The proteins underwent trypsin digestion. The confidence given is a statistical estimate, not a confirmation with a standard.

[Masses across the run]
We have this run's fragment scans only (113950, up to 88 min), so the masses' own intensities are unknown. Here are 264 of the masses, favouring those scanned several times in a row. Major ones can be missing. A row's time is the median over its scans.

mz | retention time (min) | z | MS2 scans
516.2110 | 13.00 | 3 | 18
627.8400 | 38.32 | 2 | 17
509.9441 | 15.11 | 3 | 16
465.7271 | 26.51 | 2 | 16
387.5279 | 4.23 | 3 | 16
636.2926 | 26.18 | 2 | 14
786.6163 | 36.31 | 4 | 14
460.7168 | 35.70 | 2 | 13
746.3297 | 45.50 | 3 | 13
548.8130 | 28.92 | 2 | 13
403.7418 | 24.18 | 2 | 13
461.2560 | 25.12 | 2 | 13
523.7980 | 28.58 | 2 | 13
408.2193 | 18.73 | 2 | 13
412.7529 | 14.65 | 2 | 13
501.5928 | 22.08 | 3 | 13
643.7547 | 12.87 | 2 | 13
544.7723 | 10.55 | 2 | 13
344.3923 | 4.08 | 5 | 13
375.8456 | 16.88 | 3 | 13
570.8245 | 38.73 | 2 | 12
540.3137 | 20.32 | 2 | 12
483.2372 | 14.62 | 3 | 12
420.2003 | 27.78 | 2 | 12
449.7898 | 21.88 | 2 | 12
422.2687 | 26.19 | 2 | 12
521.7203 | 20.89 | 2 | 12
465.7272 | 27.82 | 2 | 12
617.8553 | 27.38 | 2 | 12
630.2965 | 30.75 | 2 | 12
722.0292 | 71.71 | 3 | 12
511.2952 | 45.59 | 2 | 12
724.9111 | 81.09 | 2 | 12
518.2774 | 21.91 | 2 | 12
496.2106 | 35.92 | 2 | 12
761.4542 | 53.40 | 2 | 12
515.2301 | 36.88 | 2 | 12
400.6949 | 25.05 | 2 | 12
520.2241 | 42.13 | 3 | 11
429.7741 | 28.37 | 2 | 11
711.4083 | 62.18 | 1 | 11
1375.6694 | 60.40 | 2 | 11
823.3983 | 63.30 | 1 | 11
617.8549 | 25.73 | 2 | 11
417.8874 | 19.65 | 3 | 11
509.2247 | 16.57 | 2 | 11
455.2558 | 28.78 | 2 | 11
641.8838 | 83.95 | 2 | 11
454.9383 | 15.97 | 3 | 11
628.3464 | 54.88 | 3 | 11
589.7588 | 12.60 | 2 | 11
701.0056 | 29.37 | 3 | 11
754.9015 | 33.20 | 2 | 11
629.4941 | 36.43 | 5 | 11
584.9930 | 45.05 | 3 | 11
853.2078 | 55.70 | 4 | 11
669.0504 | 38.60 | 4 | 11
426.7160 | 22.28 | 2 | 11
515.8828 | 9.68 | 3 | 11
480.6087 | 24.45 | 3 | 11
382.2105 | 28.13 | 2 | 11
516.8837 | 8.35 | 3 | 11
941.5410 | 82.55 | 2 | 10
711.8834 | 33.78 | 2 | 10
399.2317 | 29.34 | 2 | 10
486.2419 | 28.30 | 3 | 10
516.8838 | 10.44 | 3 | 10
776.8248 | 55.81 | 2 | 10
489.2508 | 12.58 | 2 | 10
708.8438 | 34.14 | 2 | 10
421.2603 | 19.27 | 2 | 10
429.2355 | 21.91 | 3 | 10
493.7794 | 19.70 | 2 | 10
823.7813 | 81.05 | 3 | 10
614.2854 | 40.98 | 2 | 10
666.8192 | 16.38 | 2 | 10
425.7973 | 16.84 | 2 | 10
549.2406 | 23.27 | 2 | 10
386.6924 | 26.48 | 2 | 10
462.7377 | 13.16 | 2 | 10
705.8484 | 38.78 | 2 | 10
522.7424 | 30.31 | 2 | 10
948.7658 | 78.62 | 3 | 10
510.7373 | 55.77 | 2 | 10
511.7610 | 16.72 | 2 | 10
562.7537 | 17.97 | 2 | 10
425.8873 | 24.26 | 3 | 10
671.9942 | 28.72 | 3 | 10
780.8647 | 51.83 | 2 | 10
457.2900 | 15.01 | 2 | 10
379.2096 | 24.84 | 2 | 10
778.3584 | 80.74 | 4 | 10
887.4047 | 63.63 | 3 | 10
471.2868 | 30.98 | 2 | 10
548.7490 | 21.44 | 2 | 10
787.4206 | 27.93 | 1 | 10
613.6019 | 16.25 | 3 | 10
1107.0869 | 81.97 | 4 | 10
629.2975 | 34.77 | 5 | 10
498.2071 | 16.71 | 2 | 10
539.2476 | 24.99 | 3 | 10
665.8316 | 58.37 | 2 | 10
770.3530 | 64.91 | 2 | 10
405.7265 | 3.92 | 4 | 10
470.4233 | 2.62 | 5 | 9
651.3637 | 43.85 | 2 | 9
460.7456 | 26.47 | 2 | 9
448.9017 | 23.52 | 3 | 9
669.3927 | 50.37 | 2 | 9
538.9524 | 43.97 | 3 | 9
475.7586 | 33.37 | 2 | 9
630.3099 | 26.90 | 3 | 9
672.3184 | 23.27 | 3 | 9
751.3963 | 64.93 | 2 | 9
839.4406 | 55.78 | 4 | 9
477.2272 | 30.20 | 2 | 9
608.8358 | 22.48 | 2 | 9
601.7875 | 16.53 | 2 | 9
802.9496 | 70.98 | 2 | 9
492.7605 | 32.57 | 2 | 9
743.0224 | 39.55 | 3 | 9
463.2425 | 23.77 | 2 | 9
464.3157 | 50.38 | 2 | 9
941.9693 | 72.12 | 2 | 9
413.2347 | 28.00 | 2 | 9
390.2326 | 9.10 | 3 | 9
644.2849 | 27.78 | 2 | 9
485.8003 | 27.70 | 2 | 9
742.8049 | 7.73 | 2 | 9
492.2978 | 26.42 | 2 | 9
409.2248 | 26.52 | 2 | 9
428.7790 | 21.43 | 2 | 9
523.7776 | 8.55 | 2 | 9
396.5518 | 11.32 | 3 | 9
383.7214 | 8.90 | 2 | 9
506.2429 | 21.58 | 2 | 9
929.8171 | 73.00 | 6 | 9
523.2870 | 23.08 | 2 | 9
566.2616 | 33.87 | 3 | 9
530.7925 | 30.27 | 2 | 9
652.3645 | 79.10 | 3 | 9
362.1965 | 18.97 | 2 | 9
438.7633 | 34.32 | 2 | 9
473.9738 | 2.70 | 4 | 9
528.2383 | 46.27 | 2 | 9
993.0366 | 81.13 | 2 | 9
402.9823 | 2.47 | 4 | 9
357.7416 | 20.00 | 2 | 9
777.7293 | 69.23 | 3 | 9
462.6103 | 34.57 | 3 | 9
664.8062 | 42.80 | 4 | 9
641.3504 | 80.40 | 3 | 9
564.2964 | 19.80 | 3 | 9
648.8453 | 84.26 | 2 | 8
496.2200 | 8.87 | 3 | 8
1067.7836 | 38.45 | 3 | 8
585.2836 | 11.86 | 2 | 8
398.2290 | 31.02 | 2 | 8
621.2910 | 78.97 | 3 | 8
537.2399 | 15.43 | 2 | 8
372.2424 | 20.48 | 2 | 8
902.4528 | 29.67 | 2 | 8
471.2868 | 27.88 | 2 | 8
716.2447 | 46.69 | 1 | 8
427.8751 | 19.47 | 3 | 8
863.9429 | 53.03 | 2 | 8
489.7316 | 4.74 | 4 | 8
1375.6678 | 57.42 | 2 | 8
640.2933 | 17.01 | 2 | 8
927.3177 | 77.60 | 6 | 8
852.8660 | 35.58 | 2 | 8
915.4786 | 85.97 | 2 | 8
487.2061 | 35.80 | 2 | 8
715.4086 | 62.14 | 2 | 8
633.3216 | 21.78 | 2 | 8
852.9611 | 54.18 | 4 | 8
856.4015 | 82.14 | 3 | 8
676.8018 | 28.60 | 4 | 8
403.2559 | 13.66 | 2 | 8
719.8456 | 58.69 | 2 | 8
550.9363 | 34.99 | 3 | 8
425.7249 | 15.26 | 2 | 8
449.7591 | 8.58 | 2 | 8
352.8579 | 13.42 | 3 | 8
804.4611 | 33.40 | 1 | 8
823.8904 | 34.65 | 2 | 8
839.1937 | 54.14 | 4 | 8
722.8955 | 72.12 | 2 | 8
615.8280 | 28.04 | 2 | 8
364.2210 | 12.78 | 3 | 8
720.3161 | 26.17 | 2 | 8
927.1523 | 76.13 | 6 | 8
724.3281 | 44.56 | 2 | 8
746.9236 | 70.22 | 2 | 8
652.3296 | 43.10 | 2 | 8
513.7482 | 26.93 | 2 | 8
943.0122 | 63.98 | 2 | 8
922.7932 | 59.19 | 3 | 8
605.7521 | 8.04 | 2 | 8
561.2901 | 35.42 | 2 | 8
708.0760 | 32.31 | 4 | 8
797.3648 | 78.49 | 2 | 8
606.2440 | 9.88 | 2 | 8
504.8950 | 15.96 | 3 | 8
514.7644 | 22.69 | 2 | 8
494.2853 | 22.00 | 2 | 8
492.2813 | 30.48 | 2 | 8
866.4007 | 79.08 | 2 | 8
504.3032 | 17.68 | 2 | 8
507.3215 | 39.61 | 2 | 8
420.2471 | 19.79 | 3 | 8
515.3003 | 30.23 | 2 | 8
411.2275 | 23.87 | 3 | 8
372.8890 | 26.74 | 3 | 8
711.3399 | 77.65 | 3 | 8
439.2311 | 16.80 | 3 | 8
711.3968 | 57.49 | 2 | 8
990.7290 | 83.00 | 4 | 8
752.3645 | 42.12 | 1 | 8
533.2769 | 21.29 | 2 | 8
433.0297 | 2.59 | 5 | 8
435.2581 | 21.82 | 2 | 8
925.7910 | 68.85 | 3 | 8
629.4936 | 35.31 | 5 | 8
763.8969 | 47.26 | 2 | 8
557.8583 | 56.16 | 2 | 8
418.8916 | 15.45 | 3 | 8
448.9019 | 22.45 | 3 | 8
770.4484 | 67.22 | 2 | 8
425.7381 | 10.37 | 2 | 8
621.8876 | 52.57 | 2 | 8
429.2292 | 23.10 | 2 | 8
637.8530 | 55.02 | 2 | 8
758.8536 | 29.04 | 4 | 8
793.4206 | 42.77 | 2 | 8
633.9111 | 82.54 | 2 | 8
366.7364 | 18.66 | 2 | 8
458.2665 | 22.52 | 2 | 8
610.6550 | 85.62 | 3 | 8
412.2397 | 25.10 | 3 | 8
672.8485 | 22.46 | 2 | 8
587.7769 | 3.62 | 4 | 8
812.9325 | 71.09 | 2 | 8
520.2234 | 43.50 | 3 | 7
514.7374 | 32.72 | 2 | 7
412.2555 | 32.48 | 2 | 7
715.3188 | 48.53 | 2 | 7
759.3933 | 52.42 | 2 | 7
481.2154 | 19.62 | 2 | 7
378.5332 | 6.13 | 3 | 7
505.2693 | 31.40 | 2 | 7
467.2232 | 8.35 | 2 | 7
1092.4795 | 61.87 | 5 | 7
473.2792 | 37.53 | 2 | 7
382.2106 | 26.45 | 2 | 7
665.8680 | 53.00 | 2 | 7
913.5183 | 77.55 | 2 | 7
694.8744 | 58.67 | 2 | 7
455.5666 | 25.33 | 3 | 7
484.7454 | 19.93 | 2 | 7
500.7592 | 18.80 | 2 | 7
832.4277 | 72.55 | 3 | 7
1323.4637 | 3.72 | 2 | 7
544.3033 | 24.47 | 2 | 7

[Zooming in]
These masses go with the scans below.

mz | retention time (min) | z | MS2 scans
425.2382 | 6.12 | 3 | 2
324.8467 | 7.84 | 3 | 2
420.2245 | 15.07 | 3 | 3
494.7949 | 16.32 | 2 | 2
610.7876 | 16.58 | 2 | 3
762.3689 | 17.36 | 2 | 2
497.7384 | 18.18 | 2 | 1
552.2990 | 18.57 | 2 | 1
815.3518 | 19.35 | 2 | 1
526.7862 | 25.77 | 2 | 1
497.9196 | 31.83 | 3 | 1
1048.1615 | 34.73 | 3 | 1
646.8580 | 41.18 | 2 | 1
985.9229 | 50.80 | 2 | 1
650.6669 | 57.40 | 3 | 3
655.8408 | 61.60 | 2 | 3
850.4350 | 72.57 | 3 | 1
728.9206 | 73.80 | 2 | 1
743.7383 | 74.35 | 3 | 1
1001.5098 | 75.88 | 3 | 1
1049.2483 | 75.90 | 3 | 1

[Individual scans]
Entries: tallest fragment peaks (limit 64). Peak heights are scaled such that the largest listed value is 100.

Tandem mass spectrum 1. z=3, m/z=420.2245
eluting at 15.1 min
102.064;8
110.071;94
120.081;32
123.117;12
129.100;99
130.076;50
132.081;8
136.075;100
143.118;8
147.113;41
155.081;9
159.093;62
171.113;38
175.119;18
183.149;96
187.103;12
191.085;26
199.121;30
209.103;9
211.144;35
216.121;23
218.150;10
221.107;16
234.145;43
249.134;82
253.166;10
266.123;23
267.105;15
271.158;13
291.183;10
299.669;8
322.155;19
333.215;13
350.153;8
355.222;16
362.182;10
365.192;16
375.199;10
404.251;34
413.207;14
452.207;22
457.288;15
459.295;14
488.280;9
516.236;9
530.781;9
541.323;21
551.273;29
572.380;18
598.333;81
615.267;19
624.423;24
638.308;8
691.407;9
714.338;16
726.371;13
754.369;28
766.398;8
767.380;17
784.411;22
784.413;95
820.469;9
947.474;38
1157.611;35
Assignment: TPLYWGHAVSK
Assignment confidence: 99%
Fragment matches:
ion	m/z
y1 +K	147.11
y2 +S	234.15
y3 +V	333.22
y4 +A	404.25
y5++ +H	271.16
y6 +G	598.33
y6++	299.67
y7 +W	784.41
y8 +Y	947.47
y9++ +L	530.78
y10 +P	1157.61
y7-H2O	766.40
y7-NH3	767.38
a2	171.11
internal GHA	266.12
internal GHAV	365.19
internal WGHA	452.21
internal PLYWGH	754.37
imm H	110.07
imm Y	136.08
imm W	159.09

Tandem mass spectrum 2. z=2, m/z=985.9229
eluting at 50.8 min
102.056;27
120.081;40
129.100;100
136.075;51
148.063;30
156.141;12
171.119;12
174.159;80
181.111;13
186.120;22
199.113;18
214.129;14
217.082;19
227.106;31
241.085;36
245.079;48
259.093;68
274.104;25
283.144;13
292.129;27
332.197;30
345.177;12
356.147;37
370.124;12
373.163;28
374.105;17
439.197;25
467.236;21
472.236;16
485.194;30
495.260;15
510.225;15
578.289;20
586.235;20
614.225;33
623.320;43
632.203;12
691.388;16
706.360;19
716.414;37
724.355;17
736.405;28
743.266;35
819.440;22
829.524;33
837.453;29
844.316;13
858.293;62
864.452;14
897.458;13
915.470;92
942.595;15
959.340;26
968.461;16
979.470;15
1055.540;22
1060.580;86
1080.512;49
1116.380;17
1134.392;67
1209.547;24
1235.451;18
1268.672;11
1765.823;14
Assignment: LAFYQITPEEEEEDEE
Assignment confidence: 90%
Fragment matches:
ion	m/z
y1 +E	148.06
y9	1134.39
y10 +T	1235.45
b3 +LAF	332.20
b4 +Y	495.26
b5 +Q	623.32
b6 +I	736.41
b7 +T	837.45
y2-H2O	259.09
y5-H2O	632.20
y9-H2O	1116.38
b7-H2O	819.44
internal PEE	356.15
internal FYQ	439.20
imm E	102.06
imm F	120.08
imm Y	136.08

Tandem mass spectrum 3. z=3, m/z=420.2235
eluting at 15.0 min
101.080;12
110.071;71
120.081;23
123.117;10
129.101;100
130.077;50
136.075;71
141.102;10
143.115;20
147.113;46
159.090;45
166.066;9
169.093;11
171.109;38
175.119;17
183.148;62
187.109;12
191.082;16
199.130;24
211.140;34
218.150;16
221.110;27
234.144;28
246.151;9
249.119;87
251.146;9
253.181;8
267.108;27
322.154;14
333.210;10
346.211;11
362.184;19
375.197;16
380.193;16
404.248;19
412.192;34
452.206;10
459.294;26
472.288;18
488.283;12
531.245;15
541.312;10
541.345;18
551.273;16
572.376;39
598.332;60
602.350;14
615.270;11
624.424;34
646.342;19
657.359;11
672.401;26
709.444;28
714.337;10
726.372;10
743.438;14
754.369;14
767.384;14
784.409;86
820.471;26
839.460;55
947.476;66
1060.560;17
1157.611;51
The same precursor as scan 1 and at about the same time. Recurring here: scan 1's y1, y2, y3, y4, y6, y7, y8 and y10.
Assignment: TPLYWGHAVSK
Assignment confidence: 99%
Fragment matches:
ion	m/z
y1 +K	147.11
y2 +S	234.14
y3 +V	333.21
y4 +A	404.25
y5 +H	541.31
y6 +G	598.33
y7 +W	784.41
y8 +Y	947.48
y9 +L	1060.56
y10 +P	1157.61
y1-H2O	129.10
y7-NH3	767.38
internal WGHA	452.21
internal PLYWGH	754.37
imm H	110.07
imm Y	136.08
imm W	159.09

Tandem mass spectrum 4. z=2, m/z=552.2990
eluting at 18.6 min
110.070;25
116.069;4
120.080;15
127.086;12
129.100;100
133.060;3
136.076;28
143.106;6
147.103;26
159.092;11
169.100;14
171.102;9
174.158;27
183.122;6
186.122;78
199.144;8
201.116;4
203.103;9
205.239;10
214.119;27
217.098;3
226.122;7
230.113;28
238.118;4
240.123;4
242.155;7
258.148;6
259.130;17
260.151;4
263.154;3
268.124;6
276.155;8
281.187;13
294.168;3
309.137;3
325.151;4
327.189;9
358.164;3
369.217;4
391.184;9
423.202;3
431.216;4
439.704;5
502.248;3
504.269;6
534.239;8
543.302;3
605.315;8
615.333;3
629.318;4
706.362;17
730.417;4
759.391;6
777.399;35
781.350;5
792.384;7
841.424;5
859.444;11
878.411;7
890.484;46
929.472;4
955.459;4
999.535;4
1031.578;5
Assignment: NVIATTLDEK
Assignment confidence: 99%
Fragment matches:
ion	m/z
y2 +EK	276.16
y3 +D	391.18
y4 +L	504.27
y5 +T	605.32
y6 +T	706.36
y7 +A	777.40
y8 +I	890.48
b2 +NV	214.12
y2-H2O	258.15
y2-NH3	259.13
y7-H2O	759.39
a2	186.12
precursor-H2O++	543.30
internal LDE	358.16
internal TTLD	431.22

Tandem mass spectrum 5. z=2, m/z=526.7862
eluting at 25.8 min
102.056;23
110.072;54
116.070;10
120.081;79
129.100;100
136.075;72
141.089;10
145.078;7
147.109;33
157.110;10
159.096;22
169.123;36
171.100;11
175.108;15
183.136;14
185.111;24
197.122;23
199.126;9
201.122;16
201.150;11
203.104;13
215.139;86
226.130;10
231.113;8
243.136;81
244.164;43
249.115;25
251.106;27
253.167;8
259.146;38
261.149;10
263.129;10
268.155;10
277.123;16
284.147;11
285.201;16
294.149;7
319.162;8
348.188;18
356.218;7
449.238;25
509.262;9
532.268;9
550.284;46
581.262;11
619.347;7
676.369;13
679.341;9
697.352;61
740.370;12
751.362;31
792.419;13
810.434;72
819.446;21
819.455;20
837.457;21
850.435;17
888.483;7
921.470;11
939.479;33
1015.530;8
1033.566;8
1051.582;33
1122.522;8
Assignment: IELFTTNSK
Assignment confidence: 85%
Alternative assignments: LELFTTNSK - 15%
The sequence fits with Ile and with Leu.
Fragment matches (first sequence):
ion	m/z
y3 +NSK	348.19
y4 +T	449.24
y5 +T	550.28
y6 +F	697.35
y7 +L	810.43
y8 +E	939.48
b2 +IE	243.14
b3 +L	356.22
y5-H2O	532.27
y6-H2O	679.34
y7-H2O	792.42
y8-H2O	921.47
a2	215.14
imm E	102.06
imm F	120.08

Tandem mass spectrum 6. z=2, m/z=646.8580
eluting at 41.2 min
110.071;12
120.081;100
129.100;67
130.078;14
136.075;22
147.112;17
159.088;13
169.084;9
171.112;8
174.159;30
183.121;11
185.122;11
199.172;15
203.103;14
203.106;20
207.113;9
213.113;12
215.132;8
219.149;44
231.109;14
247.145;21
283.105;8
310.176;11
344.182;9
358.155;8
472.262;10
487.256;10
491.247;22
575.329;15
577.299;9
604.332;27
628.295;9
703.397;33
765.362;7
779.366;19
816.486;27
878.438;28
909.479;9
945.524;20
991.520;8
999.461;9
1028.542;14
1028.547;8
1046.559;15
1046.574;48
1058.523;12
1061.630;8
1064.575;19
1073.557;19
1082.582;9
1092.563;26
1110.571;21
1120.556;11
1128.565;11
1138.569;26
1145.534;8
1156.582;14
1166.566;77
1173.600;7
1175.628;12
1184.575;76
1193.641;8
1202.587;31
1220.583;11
Assignment: VFTELVLNETK
Assignment confidence: 99%
Fragment matches:
ion	m/z
y1 +K	147.11
y4 +NET	491.25
y5 +L	604.33
y6 +V	703.40
y7 +L	816.49
y8 +E	945.52
y9 +T	1046.57
y10 +F	1193.64
b2 +VF	247.15
y9-H2O	1028.55
y10-H2O	1175.63
b9-NH3	1028.54
a2	219.15
internal TEL	344.18
imm F	120.08

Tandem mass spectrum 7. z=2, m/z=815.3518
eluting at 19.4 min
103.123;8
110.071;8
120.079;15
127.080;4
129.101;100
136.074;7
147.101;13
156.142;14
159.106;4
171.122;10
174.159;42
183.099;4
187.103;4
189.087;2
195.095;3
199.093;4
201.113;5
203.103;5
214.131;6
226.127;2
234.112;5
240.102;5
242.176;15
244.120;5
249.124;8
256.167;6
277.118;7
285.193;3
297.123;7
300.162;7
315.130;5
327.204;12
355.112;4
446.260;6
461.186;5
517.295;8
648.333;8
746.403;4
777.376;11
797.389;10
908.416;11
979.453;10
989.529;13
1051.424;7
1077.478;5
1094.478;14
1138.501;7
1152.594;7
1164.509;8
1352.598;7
Assignment: FEEQDAMESDSALR via the M+2 peak
Assignment confidence: 90%
Fragment matches:
ion	m/z
y6	648.33
y7 +E	777.38
y8 +M	908.42
y9 +A	979.45
y10 +D	1094.48
b2 +FE	277.12
a2	249.12
imm F	120.08

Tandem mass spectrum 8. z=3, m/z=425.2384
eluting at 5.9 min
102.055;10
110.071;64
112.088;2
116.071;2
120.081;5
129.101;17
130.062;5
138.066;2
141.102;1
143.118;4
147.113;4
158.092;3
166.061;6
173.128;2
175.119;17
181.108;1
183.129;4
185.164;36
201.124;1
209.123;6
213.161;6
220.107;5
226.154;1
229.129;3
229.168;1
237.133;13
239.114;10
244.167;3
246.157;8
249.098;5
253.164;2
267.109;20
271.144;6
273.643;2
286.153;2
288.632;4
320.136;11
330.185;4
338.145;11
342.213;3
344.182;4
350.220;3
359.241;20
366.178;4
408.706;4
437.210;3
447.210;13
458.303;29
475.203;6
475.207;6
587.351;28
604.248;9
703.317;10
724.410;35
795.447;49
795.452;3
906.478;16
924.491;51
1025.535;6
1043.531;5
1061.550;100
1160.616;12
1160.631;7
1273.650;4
Assignment: IVHEAHEVLAR
Assignment confidence: 99%
Fragment matches:
ion	m/z
y1 +R	175.12
y2 +A	246.16
y3 +L	359.24
y5 +EV	587.35
y6 +H	724.41
y7 +A	795.45
y8 +E	924.49
y9 +H	1061.55
y10 +V	1160.62
b2 +IV	213.16
b3 +H	350.22
b6++ +EAH	344.18
b7++ +E	408.71
y1-NH3	158.09
y2-NH3	229.13
y3-NH3	342.21
y8-H2O	906.48
y9-H2O	1043.53
a2	185.16
internal VH	237.13
internal HE-CO	239.11
internal HE-H2O	249.10
internal HE	267.11
internal HEA-H2O	320.14
internal HEA	338.15
internal VHE	366.18
internal HEAH	475.21
imm E	102.06
imm H	110.07
imm R-NH3	112.09

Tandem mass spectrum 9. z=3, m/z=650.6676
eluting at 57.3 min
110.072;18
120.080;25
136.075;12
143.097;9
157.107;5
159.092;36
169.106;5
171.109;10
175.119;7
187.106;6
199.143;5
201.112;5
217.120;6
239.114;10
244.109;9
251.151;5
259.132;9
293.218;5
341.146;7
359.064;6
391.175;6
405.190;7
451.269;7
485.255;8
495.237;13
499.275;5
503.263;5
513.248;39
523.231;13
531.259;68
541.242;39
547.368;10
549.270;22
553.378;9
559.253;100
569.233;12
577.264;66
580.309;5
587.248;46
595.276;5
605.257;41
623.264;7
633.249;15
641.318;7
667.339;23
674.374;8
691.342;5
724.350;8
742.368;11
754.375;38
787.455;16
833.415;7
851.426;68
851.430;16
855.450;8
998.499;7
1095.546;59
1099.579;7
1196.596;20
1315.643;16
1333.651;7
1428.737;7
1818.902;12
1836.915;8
Assignment: IGWFLHTPFPSSEIYR
Assignment confidence: 90%
Alternative assignments: LGWFLHTPFPSSEIYR - 10%
The sequence fits with Ile and with Leu.
Fragment matches (first sequence):
ion	m/z
y1 +R	175.12
y3 +IY	451.27
y4 +E	580.31
y5 +S	667.34
y6 +S	754.38
y7 +P	851.43
y8 +F	998.50
y9 +P	1095.55
y10 +T	1196.60
y11 +H	1333.65
y15	1836.92
b7	855.45
b9 +PF	1099.58
y1-H2O	157.11
y7-H2O	833.42
y11-H2O	1315.64
y12-H2O	1428.74
y15-H2O	1818.90
internal GWF	391.18
imm H	110.07
imm F	120.08
imm Y	136.08
imm W	159.09

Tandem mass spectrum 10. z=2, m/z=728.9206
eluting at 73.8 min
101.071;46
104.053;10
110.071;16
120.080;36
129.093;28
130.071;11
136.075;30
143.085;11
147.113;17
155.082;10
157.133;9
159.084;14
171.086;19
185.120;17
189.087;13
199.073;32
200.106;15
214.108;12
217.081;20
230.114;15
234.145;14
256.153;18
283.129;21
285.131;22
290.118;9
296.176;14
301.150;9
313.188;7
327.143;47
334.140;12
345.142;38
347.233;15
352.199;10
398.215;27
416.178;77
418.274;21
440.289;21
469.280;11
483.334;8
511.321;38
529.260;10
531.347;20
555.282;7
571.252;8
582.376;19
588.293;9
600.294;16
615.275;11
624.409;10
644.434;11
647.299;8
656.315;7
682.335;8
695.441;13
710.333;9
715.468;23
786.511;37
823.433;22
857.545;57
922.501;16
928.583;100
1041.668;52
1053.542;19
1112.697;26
Assignment: DTQALAAAALLALSK
Assignment confidence: 99%
Fragment matches:
ion	m/z
y1 +K	147.11
y2 +S	234.15
y3 +L	347.23
y4 +A	418.27
y5 +L	531.35
y6 +L	644.43
y7 +A	715.47
y8 +A	786.51
y9 +A	857.55
y10 +A	928.58
y11 +L	1041.67
y12 +A	1112.70
b2 +DT	217.08
b3 +Q	345.14
b4 +A	416.18
b5 +L	529.26
b6 +A	600.29
b2-H2O	199.07
a2	189.09
internal TQ	230.11
internal TQA	301.15
internal QAL	313.19
imm Q	101.07

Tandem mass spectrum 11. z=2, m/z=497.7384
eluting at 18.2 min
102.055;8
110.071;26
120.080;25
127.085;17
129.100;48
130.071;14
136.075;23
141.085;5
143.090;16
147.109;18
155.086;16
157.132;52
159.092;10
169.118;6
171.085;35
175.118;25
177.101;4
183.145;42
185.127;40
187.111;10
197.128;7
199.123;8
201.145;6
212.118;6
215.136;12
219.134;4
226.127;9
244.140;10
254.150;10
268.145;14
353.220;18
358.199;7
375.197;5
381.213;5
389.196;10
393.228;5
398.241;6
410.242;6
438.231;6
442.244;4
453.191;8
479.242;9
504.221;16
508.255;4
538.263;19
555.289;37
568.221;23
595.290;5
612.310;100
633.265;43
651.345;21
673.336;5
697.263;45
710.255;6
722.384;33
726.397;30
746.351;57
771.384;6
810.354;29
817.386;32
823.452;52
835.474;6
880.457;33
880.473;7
Assignment: LAIEDM[Oxidation]MR
Assignment confidence: 50%
Alternative assignments: LAIEDMM[Oxidation]R - 50%
The doubt is over which residue is modified.
Fragment matches (first sequence):
ion	m/z
y1 +R	175.12
y3 +M[Oxidation]M	453.19
y4 +D	568.22
y5 +E	697.26
y6 +I	810.35
b2 +LA	185.13
y3-CH4SO	389.20
y4-CH4SO	504.22
y5-CH4SO	633.27
y6-CH4SO	746.35
y7-CH4SO	817.39
a2	157.13
imm E	102.06

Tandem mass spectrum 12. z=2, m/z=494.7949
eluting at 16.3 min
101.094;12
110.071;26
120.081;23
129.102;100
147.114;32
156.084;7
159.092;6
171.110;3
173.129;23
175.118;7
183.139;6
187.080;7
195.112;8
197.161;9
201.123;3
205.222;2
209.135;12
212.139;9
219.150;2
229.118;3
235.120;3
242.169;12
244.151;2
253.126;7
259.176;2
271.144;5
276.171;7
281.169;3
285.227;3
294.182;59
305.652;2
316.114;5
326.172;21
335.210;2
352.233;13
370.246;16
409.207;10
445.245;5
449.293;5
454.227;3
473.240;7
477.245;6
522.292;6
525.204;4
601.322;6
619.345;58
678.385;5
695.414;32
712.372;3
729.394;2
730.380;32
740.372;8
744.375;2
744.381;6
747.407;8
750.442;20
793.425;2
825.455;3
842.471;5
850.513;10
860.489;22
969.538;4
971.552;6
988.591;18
Assignment: KLQPLDFK
Assignment confidence: 99%
Fragment matches:
ion	m/z
y1 +K	147.11
y2 +F	294.18
y3 +D	409.21
y4 +L	522.29
y5 +P	619.35
y6 +Q	747.41
y7 +L	860.49
b3 +KLQ	370.25
b6 +PLD	695.41
b7 +F	842.47
y1-H2O	129.10
y2-H2O	276.17
y6-H2O	729.39
y6-NH3	730.38
b3-H2O	352.23
b4-H2O	449.29
b6-NH3	678.39
b7-NH3	825.46
internal LD-CO	201.12
internal LD	229.12
internal PLD	326.17
internal QPLD	454.23
internal PLDF	473.24
imm F	120.08

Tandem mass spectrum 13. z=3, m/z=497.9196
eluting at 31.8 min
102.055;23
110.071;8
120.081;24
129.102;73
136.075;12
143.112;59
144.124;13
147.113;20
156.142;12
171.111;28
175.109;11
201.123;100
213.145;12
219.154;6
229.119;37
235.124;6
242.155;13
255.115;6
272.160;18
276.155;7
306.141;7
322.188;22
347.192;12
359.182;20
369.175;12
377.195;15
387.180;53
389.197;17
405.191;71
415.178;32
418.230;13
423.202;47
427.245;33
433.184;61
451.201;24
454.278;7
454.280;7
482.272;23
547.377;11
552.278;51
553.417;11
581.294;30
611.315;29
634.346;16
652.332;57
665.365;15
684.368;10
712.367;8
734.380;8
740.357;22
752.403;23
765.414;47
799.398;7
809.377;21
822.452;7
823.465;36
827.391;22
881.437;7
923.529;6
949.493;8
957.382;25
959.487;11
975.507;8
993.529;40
Assignment: DRPIEESLTEFR
Assignment confidence: 99%
Fragment matches:
ion	m/z
y2 +FR	322.19
y4 +TE	552.28
y5 +L	665.37
y7 +ES	881.44
b4	482.27
b5 +E	611.32
b6 +E	740.36
b7 +S	827.39
y6-H2O	734.38
b7-H2O	809.38
b7-H2O++	405.19
a4	454.28
a6	712.37
a7	799.40
imm E	102.06
imm F	120.08

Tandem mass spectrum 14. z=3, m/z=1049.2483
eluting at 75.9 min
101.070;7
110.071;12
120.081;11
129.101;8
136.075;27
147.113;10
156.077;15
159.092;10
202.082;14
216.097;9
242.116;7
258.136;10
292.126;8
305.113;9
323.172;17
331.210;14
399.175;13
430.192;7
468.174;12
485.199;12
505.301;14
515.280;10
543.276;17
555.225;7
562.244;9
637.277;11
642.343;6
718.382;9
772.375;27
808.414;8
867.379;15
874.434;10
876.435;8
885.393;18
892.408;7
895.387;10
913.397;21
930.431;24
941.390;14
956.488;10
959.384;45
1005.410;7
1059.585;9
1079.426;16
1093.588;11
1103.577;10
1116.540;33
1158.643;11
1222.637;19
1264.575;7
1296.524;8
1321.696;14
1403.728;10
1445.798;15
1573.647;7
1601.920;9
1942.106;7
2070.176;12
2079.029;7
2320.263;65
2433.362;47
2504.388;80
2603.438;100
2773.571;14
Assignment: VADSGIVALSYQQVLRPGVTLGLGASFDALK
Assignment confidence: 90%
Fragment matches:
ion	m/z
y1 +K	147.11
y8	808.41
y15	1445.80
y16 +R	1601.92
y19 +QVL	1942.11
y20 +Q	2070.18
y22 +SY	2320.26
y23 +L	2433.36
y24 +A	2504.39
y25 +V	2603.44
y27 +GI	2773.57
b5	430.19
b6 +I	543.28
b7 +V	642.34
y1-H2O	129.10
a6	515.28
internal GAS	216.10
internal YQ	292.13
imm Q	101.07
imm F	120.08
imm Y	136.08

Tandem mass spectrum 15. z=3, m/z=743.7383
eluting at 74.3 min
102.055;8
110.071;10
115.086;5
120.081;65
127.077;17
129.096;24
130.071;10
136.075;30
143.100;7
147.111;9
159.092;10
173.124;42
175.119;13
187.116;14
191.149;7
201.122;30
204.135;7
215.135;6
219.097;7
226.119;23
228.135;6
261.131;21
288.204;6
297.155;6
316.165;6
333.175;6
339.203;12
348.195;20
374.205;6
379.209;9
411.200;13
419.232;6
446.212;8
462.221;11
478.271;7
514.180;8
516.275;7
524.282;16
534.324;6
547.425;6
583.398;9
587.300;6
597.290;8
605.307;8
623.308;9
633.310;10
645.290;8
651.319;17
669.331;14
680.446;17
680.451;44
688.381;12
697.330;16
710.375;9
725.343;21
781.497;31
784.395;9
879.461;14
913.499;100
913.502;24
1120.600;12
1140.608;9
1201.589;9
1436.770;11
Assignment: SLFAPYLPQANIPQLIEEGK via the M+1 peak
Assignment confidence: 99%
Fragment matches:
ion	m/z
y1 +K	147.11
y2 +G	204.14
y3 +E	333.18
y4 +E	462.22
y6 +LI	688.38
y8 +PQ	913.50
y10 +NI	1140.61
y13 +PQA	1436.77
b2 +SL	201.12
b3 +F	348.20
b4 +A	419.23
b5 +P	516.28
y13-NH3++	710.38
internal PQA	297.16
internal FAP	316.17
internal LPQ	339.20
internal PYL	374.21
internal PQAN	411.20
internal PQANI	524.28
imm E	102.06
imm F	120.08
imm Y	136.08

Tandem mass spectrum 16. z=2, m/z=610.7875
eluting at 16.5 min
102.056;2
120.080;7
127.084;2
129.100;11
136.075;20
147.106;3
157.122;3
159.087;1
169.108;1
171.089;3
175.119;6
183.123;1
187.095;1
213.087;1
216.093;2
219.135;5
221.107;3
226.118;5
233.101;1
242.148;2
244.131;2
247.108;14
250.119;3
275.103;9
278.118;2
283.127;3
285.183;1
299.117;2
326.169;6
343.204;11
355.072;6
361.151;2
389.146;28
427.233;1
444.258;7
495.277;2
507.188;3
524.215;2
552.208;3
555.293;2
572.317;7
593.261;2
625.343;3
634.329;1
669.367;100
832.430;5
Assignment: [Gln->pyro-Glu]-QYNYPQTPAR
Assignment confidence: 99%
Fragment matches:
ion	m/z
y1 +R	175.12
y4 +TPA	444.26
y5 +Q	572.32
y6 +P	669.37
y7 +Y	832.43
b2 +[Gln->pyro-Glu]-QY	275.10
b3 +N	389.15
b4 +Y	552.21
y4-NH3	427.23
y5-NH3	555.29
a2	247.11
a3	361.15
a4	524.22
internal PQ	226.12
imm Y	136.08

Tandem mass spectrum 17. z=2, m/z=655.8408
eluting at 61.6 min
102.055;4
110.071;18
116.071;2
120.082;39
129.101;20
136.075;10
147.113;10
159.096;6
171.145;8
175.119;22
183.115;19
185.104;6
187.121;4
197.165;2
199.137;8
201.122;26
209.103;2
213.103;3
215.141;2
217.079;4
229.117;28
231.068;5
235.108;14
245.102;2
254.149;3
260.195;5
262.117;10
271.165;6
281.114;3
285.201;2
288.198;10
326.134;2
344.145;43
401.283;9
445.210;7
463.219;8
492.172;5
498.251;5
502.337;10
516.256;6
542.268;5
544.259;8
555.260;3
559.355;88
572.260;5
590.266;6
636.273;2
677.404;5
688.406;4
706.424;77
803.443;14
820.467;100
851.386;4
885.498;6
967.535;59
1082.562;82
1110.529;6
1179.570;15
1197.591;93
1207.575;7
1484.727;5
Assignment: IDDFNFGTLLR
Assignment confidence: 99%
Fragment matches:
ion	m/z
y1 +R	175.12
y3 +LL	401.28
y4 +T	502.34
y5 +G	559.36
y6 +F	706.42
y7 +N	820.47
y8 +F	967.54
y9 +D	1082.56
y10 +D	1197.59
b2 +ID	229.12
b3 +D	344.15
y6-H2O	688.41
y7-NH3	803.44
y10-H2O	1179.57
b3-H2O	326.13
a2	201.12
internal TL	215.14
internal FN	262.12
internal DDFN	492.17
imm F	120.08

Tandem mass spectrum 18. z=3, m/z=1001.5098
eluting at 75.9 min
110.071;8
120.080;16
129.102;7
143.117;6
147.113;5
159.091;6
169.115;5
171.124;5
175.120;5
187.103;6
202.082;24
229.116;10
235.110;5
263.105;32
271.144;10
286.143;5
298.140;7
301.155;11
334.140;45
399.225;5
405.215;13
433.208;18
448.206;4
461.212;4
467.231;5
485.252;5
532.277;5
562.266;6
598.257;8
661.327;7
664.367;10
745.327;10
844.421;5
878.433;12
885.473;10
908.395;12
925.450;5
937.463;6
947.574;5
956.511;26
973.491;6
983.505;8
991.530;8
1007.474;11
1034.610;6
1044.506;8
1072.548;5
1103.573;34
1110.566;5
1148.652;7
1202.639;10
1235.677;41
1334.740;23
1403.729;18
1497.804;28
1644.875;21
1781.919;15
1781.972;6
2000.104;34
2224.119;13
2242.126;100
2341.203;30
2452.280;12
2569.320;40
Assignment: FDAVVEVPAEYHFYVSNSGLLFQTLR via the M+1 peak
Assignment confidence: 99%
Fragment matches:
ion	m/z
y1 +R	175.12
y5	664.37
y8 +GLL	947.57
y9 +S	1034.61
y10 +N	1148.65
y11 +S	1235.68
y12 +V	1334.74
y13 +Y	1497.80
y14 +F	1644.88
y15 +H	1781.92
y19	2242.13
y20 +V	2341.20
y22 +VE	2569.32
b2 +FD	263.11
b3 +A	334.14
b4 +V	433.21
b5 +V	532.28
b6 +E	661.33
y19-H2O	2224.12
a2	235.11
a4	405.22
internal SN	202.08
internal VE	229.12
internal DAV	286.14
internal PAE	298.14
internal AVVE	399.23
internal PAEYHF	745.33
imm H	110.07
imm F	120.08

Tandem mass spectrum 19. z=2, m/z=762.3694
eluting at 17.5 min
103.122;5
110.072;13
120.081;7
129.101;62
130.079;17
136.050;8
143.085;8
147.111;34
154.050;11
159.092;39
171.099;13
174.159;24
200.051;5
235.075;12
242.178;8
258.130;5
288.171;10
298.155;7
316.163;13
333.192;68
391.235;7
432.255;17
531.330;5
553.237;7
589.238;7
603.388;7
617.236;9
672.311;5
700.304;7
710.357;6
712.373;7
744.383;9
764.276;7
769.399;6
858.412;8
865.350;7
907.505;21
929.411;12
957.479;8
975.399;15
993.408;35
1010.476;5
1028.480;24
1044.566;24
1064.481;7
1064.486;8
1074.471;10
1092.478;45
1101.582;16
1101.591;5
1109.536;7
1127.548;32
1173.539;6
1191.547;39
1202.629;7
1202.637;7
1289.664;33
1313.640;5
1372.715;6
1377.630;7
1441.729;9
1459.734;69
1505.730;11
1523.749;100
Assignment: SM[Oxidation]STGHFTQVVWK
Assignment confidence: 99%
Fragment matches:
ion	m/z
y1 +K	147.11
y2 +W	333.19
y3 +V	432.26
y4 +V	531.33
y7 +FTQ	907.51
y8 +H	1044.57
y9 +G	1101.58
y10 +T	1202.63
y11 +S	1289.66
b2 +SM[Oxidation]	235.08
b6	617.24
b8 +FT	865.35
b9 +Q	993.41
b10 +V	1092.48
b11 +V	1191.55
b12 +W	1377.63
y1-H2O	129.10
y2-NH3	316.16
b6-CH4SO	553.24
b7-CH4SO	700.30
b9-CH4SO	929.41
b9-H2O	975.40
b10-CH4SO	1028.48
b10-H2O	1074.47
b11-CH4SO	1127.55
b11-H2O	1173.54
a6	589.24
a10	1064.48
imm H	110.07
imm F	120.08
imm W	159.09

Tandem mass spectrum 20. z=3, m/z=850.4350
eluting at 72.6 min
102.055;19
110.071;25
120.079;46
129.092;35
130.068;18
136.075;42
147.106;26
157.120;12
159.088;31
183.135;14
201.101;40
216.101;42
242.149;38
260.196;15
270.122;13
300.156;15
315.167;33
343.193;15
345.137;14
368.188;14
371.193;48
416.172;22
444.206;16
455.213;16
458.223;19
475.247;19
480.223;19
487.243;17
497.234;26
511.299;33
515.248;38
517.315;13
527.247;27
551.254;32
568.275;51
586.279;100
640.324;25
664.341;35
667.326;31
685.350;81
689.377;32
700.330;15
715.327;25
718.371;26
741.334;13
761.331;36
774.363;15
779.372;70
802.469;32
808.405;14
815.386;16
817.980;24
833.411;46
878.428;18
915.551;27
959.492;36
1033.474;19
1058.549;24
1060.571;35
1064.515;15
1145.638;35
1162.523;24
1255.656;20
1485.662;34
Assignment: QLSSEYPDIELQ[Deamidated]TELLDNTVLK
Assignment confidence: 45%
Alternative assignments: QLSSEYPDIELQTELLDNTVLK via the M+1 peak - 40%
The 1 Da shift has two readings: isotope or deamidation.
Fragment matches (first sequence):
ion	m/z
y2 +LK	260.20
y6	689.38
y7 +L	802.47
y8 +L	915.55
y10 +TE	1145.64
b2 +QL	242.15
b9	1033.47
b10 +E	1162.52
b5-H2O	527.25
imm E	102.06
imm Y	136.08

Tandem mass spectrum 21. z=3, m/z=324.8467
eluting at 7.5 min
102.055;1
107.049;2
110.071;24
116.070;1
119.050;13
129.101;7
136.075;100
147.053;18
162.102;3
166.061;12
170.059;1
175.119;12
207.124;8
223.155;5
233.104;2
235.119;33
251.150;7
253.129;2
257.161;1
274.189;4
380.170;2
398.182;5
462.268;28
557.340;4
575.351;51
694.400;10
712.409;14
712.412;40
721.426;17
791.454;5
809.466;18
Assignment: YPHLTSVR
Assignment confidence: 99%
Fragment matches:
ion	m/z
y1 +R	175.12
y2 +V	274.19
y4 +TS	462.27
y5 +L	575.35
y6 +H	712.41
y7 +P	809.47
b3 +YPH	398.18
y2-NH3	257.16
y5-H2O	557.34
y6-H2O	694.40
y7-H2O	791.45
b3-H2O	380.17
internal PH-CO	207.12
internal HL-CO	223.16
internal PH	235.12
internal HL	251.15
imm H	110.07
imm Y	136.08

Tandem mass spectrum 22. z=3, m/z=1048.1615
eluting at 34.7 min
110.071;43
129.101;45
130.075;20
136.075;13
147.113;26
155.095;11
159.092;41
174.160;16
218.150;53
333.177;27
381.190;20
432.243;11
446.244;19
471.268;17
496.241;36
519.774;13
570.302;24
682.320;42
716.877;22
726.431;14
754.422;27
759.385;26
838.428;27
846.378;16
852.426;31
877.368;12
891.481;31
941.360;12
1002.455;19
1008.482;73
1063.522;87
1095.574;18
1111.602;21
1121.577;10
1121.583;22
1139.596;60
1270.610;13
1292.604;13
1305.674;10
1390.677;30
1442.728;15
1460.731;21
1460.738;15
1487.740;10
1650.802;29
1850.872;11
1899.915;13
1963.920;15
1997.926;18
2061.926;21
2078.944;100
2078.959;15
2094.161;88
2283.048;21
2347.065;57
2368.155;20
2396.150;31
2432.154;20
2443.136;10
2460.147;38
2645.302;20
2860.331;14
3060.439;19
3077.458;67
Assignment: SLNRPSVHFTPSHGWM[Oxidation]NDPNGLWYDAK
Assignment confidence: 90%
Alternative assignments: SLNRPSVHFTPSHGW[Oxidation]MNDPNGLWYDAK - 5%
The doubt is over which residue is modified.
Fragment matches (first sequence):
ion	m/z
y1 +K	147.11
y2 +A	218.15
y3 +D	333.18
y4 +Y	496.24
y5 +W	682.32
y7 +GL	852.43
y9 +PN	1063.52
b4	471.27
b7 +PSV	754.42
b8 +H	891.48
b8++	446.24
b9++ +F	519.77
b10 +T	1139.60
b10++	570.30
b13 +PSH	1460.74
b14++ +G	759.39
b16 +WM[Oxidation]	1850.87
y1-H2O	129.10
b10-H2O	1121.58
b12-H2O	1305.67
b13-H2O	1442.73
b18-H2O	2061.93
b22-H2O	2443.14
a7	726.43
a10	1111.60
imm H	110.07
imm Y	136.08
imm W	159.09

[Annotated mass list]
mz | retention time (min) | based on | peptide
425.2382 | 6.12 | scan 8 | IVHEAHEVLAR
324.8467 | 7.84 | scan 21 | YPHLTSVR
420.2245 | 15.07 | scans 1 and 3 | TPLYWGHAVSK
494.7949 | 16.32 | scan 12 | KLQPLDFK
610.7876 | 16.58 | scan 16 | [Gln->pyro-Glu]-QYNYPQTPAR
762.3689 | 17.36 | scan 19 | SM[Oxidation]STGHFTQVVWK
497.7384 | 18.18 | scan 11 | LAIEDM[Oxidation]MR (site uncertain)
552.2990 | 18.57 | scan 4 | NVIATTLDEK
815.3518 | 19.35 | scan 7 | FEEQDAMESDSALR via the M+2 peak
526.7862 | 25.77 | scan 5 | IELFTTNSK
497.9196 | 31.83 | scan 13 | DRPIEESLTEFR
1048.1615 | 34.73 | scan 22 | SLNRPSVHFTPSHGWM[Oxidation]NDPNGLWYDAK (site uncertain)
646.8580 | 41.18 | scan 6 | VFTELVLNETK
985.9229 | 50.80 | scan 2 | LAFYQITPEEEEEDEE
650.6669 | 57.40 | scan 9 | IGWFLHTPFPSSEIYR
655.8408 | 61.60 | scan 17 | IDDFNFGTLLR
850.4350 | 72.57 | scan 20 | QLSSEYPDIELQ[Deamidated]TELLDNTVLK (uncertain)
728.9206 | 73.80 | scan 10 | DTQALAAAALLALSK
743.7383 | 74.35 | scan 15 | SLFAPYLPQANIPQLIEEGK via the M+1 peak
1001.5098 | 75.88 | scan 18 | FDAVVEVPAEYHFYVSNSGLLFQTLR via the M+1 peak
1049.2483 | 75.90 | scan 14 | VADSGIVALSYQQVLRPGVTLGLGASFDALK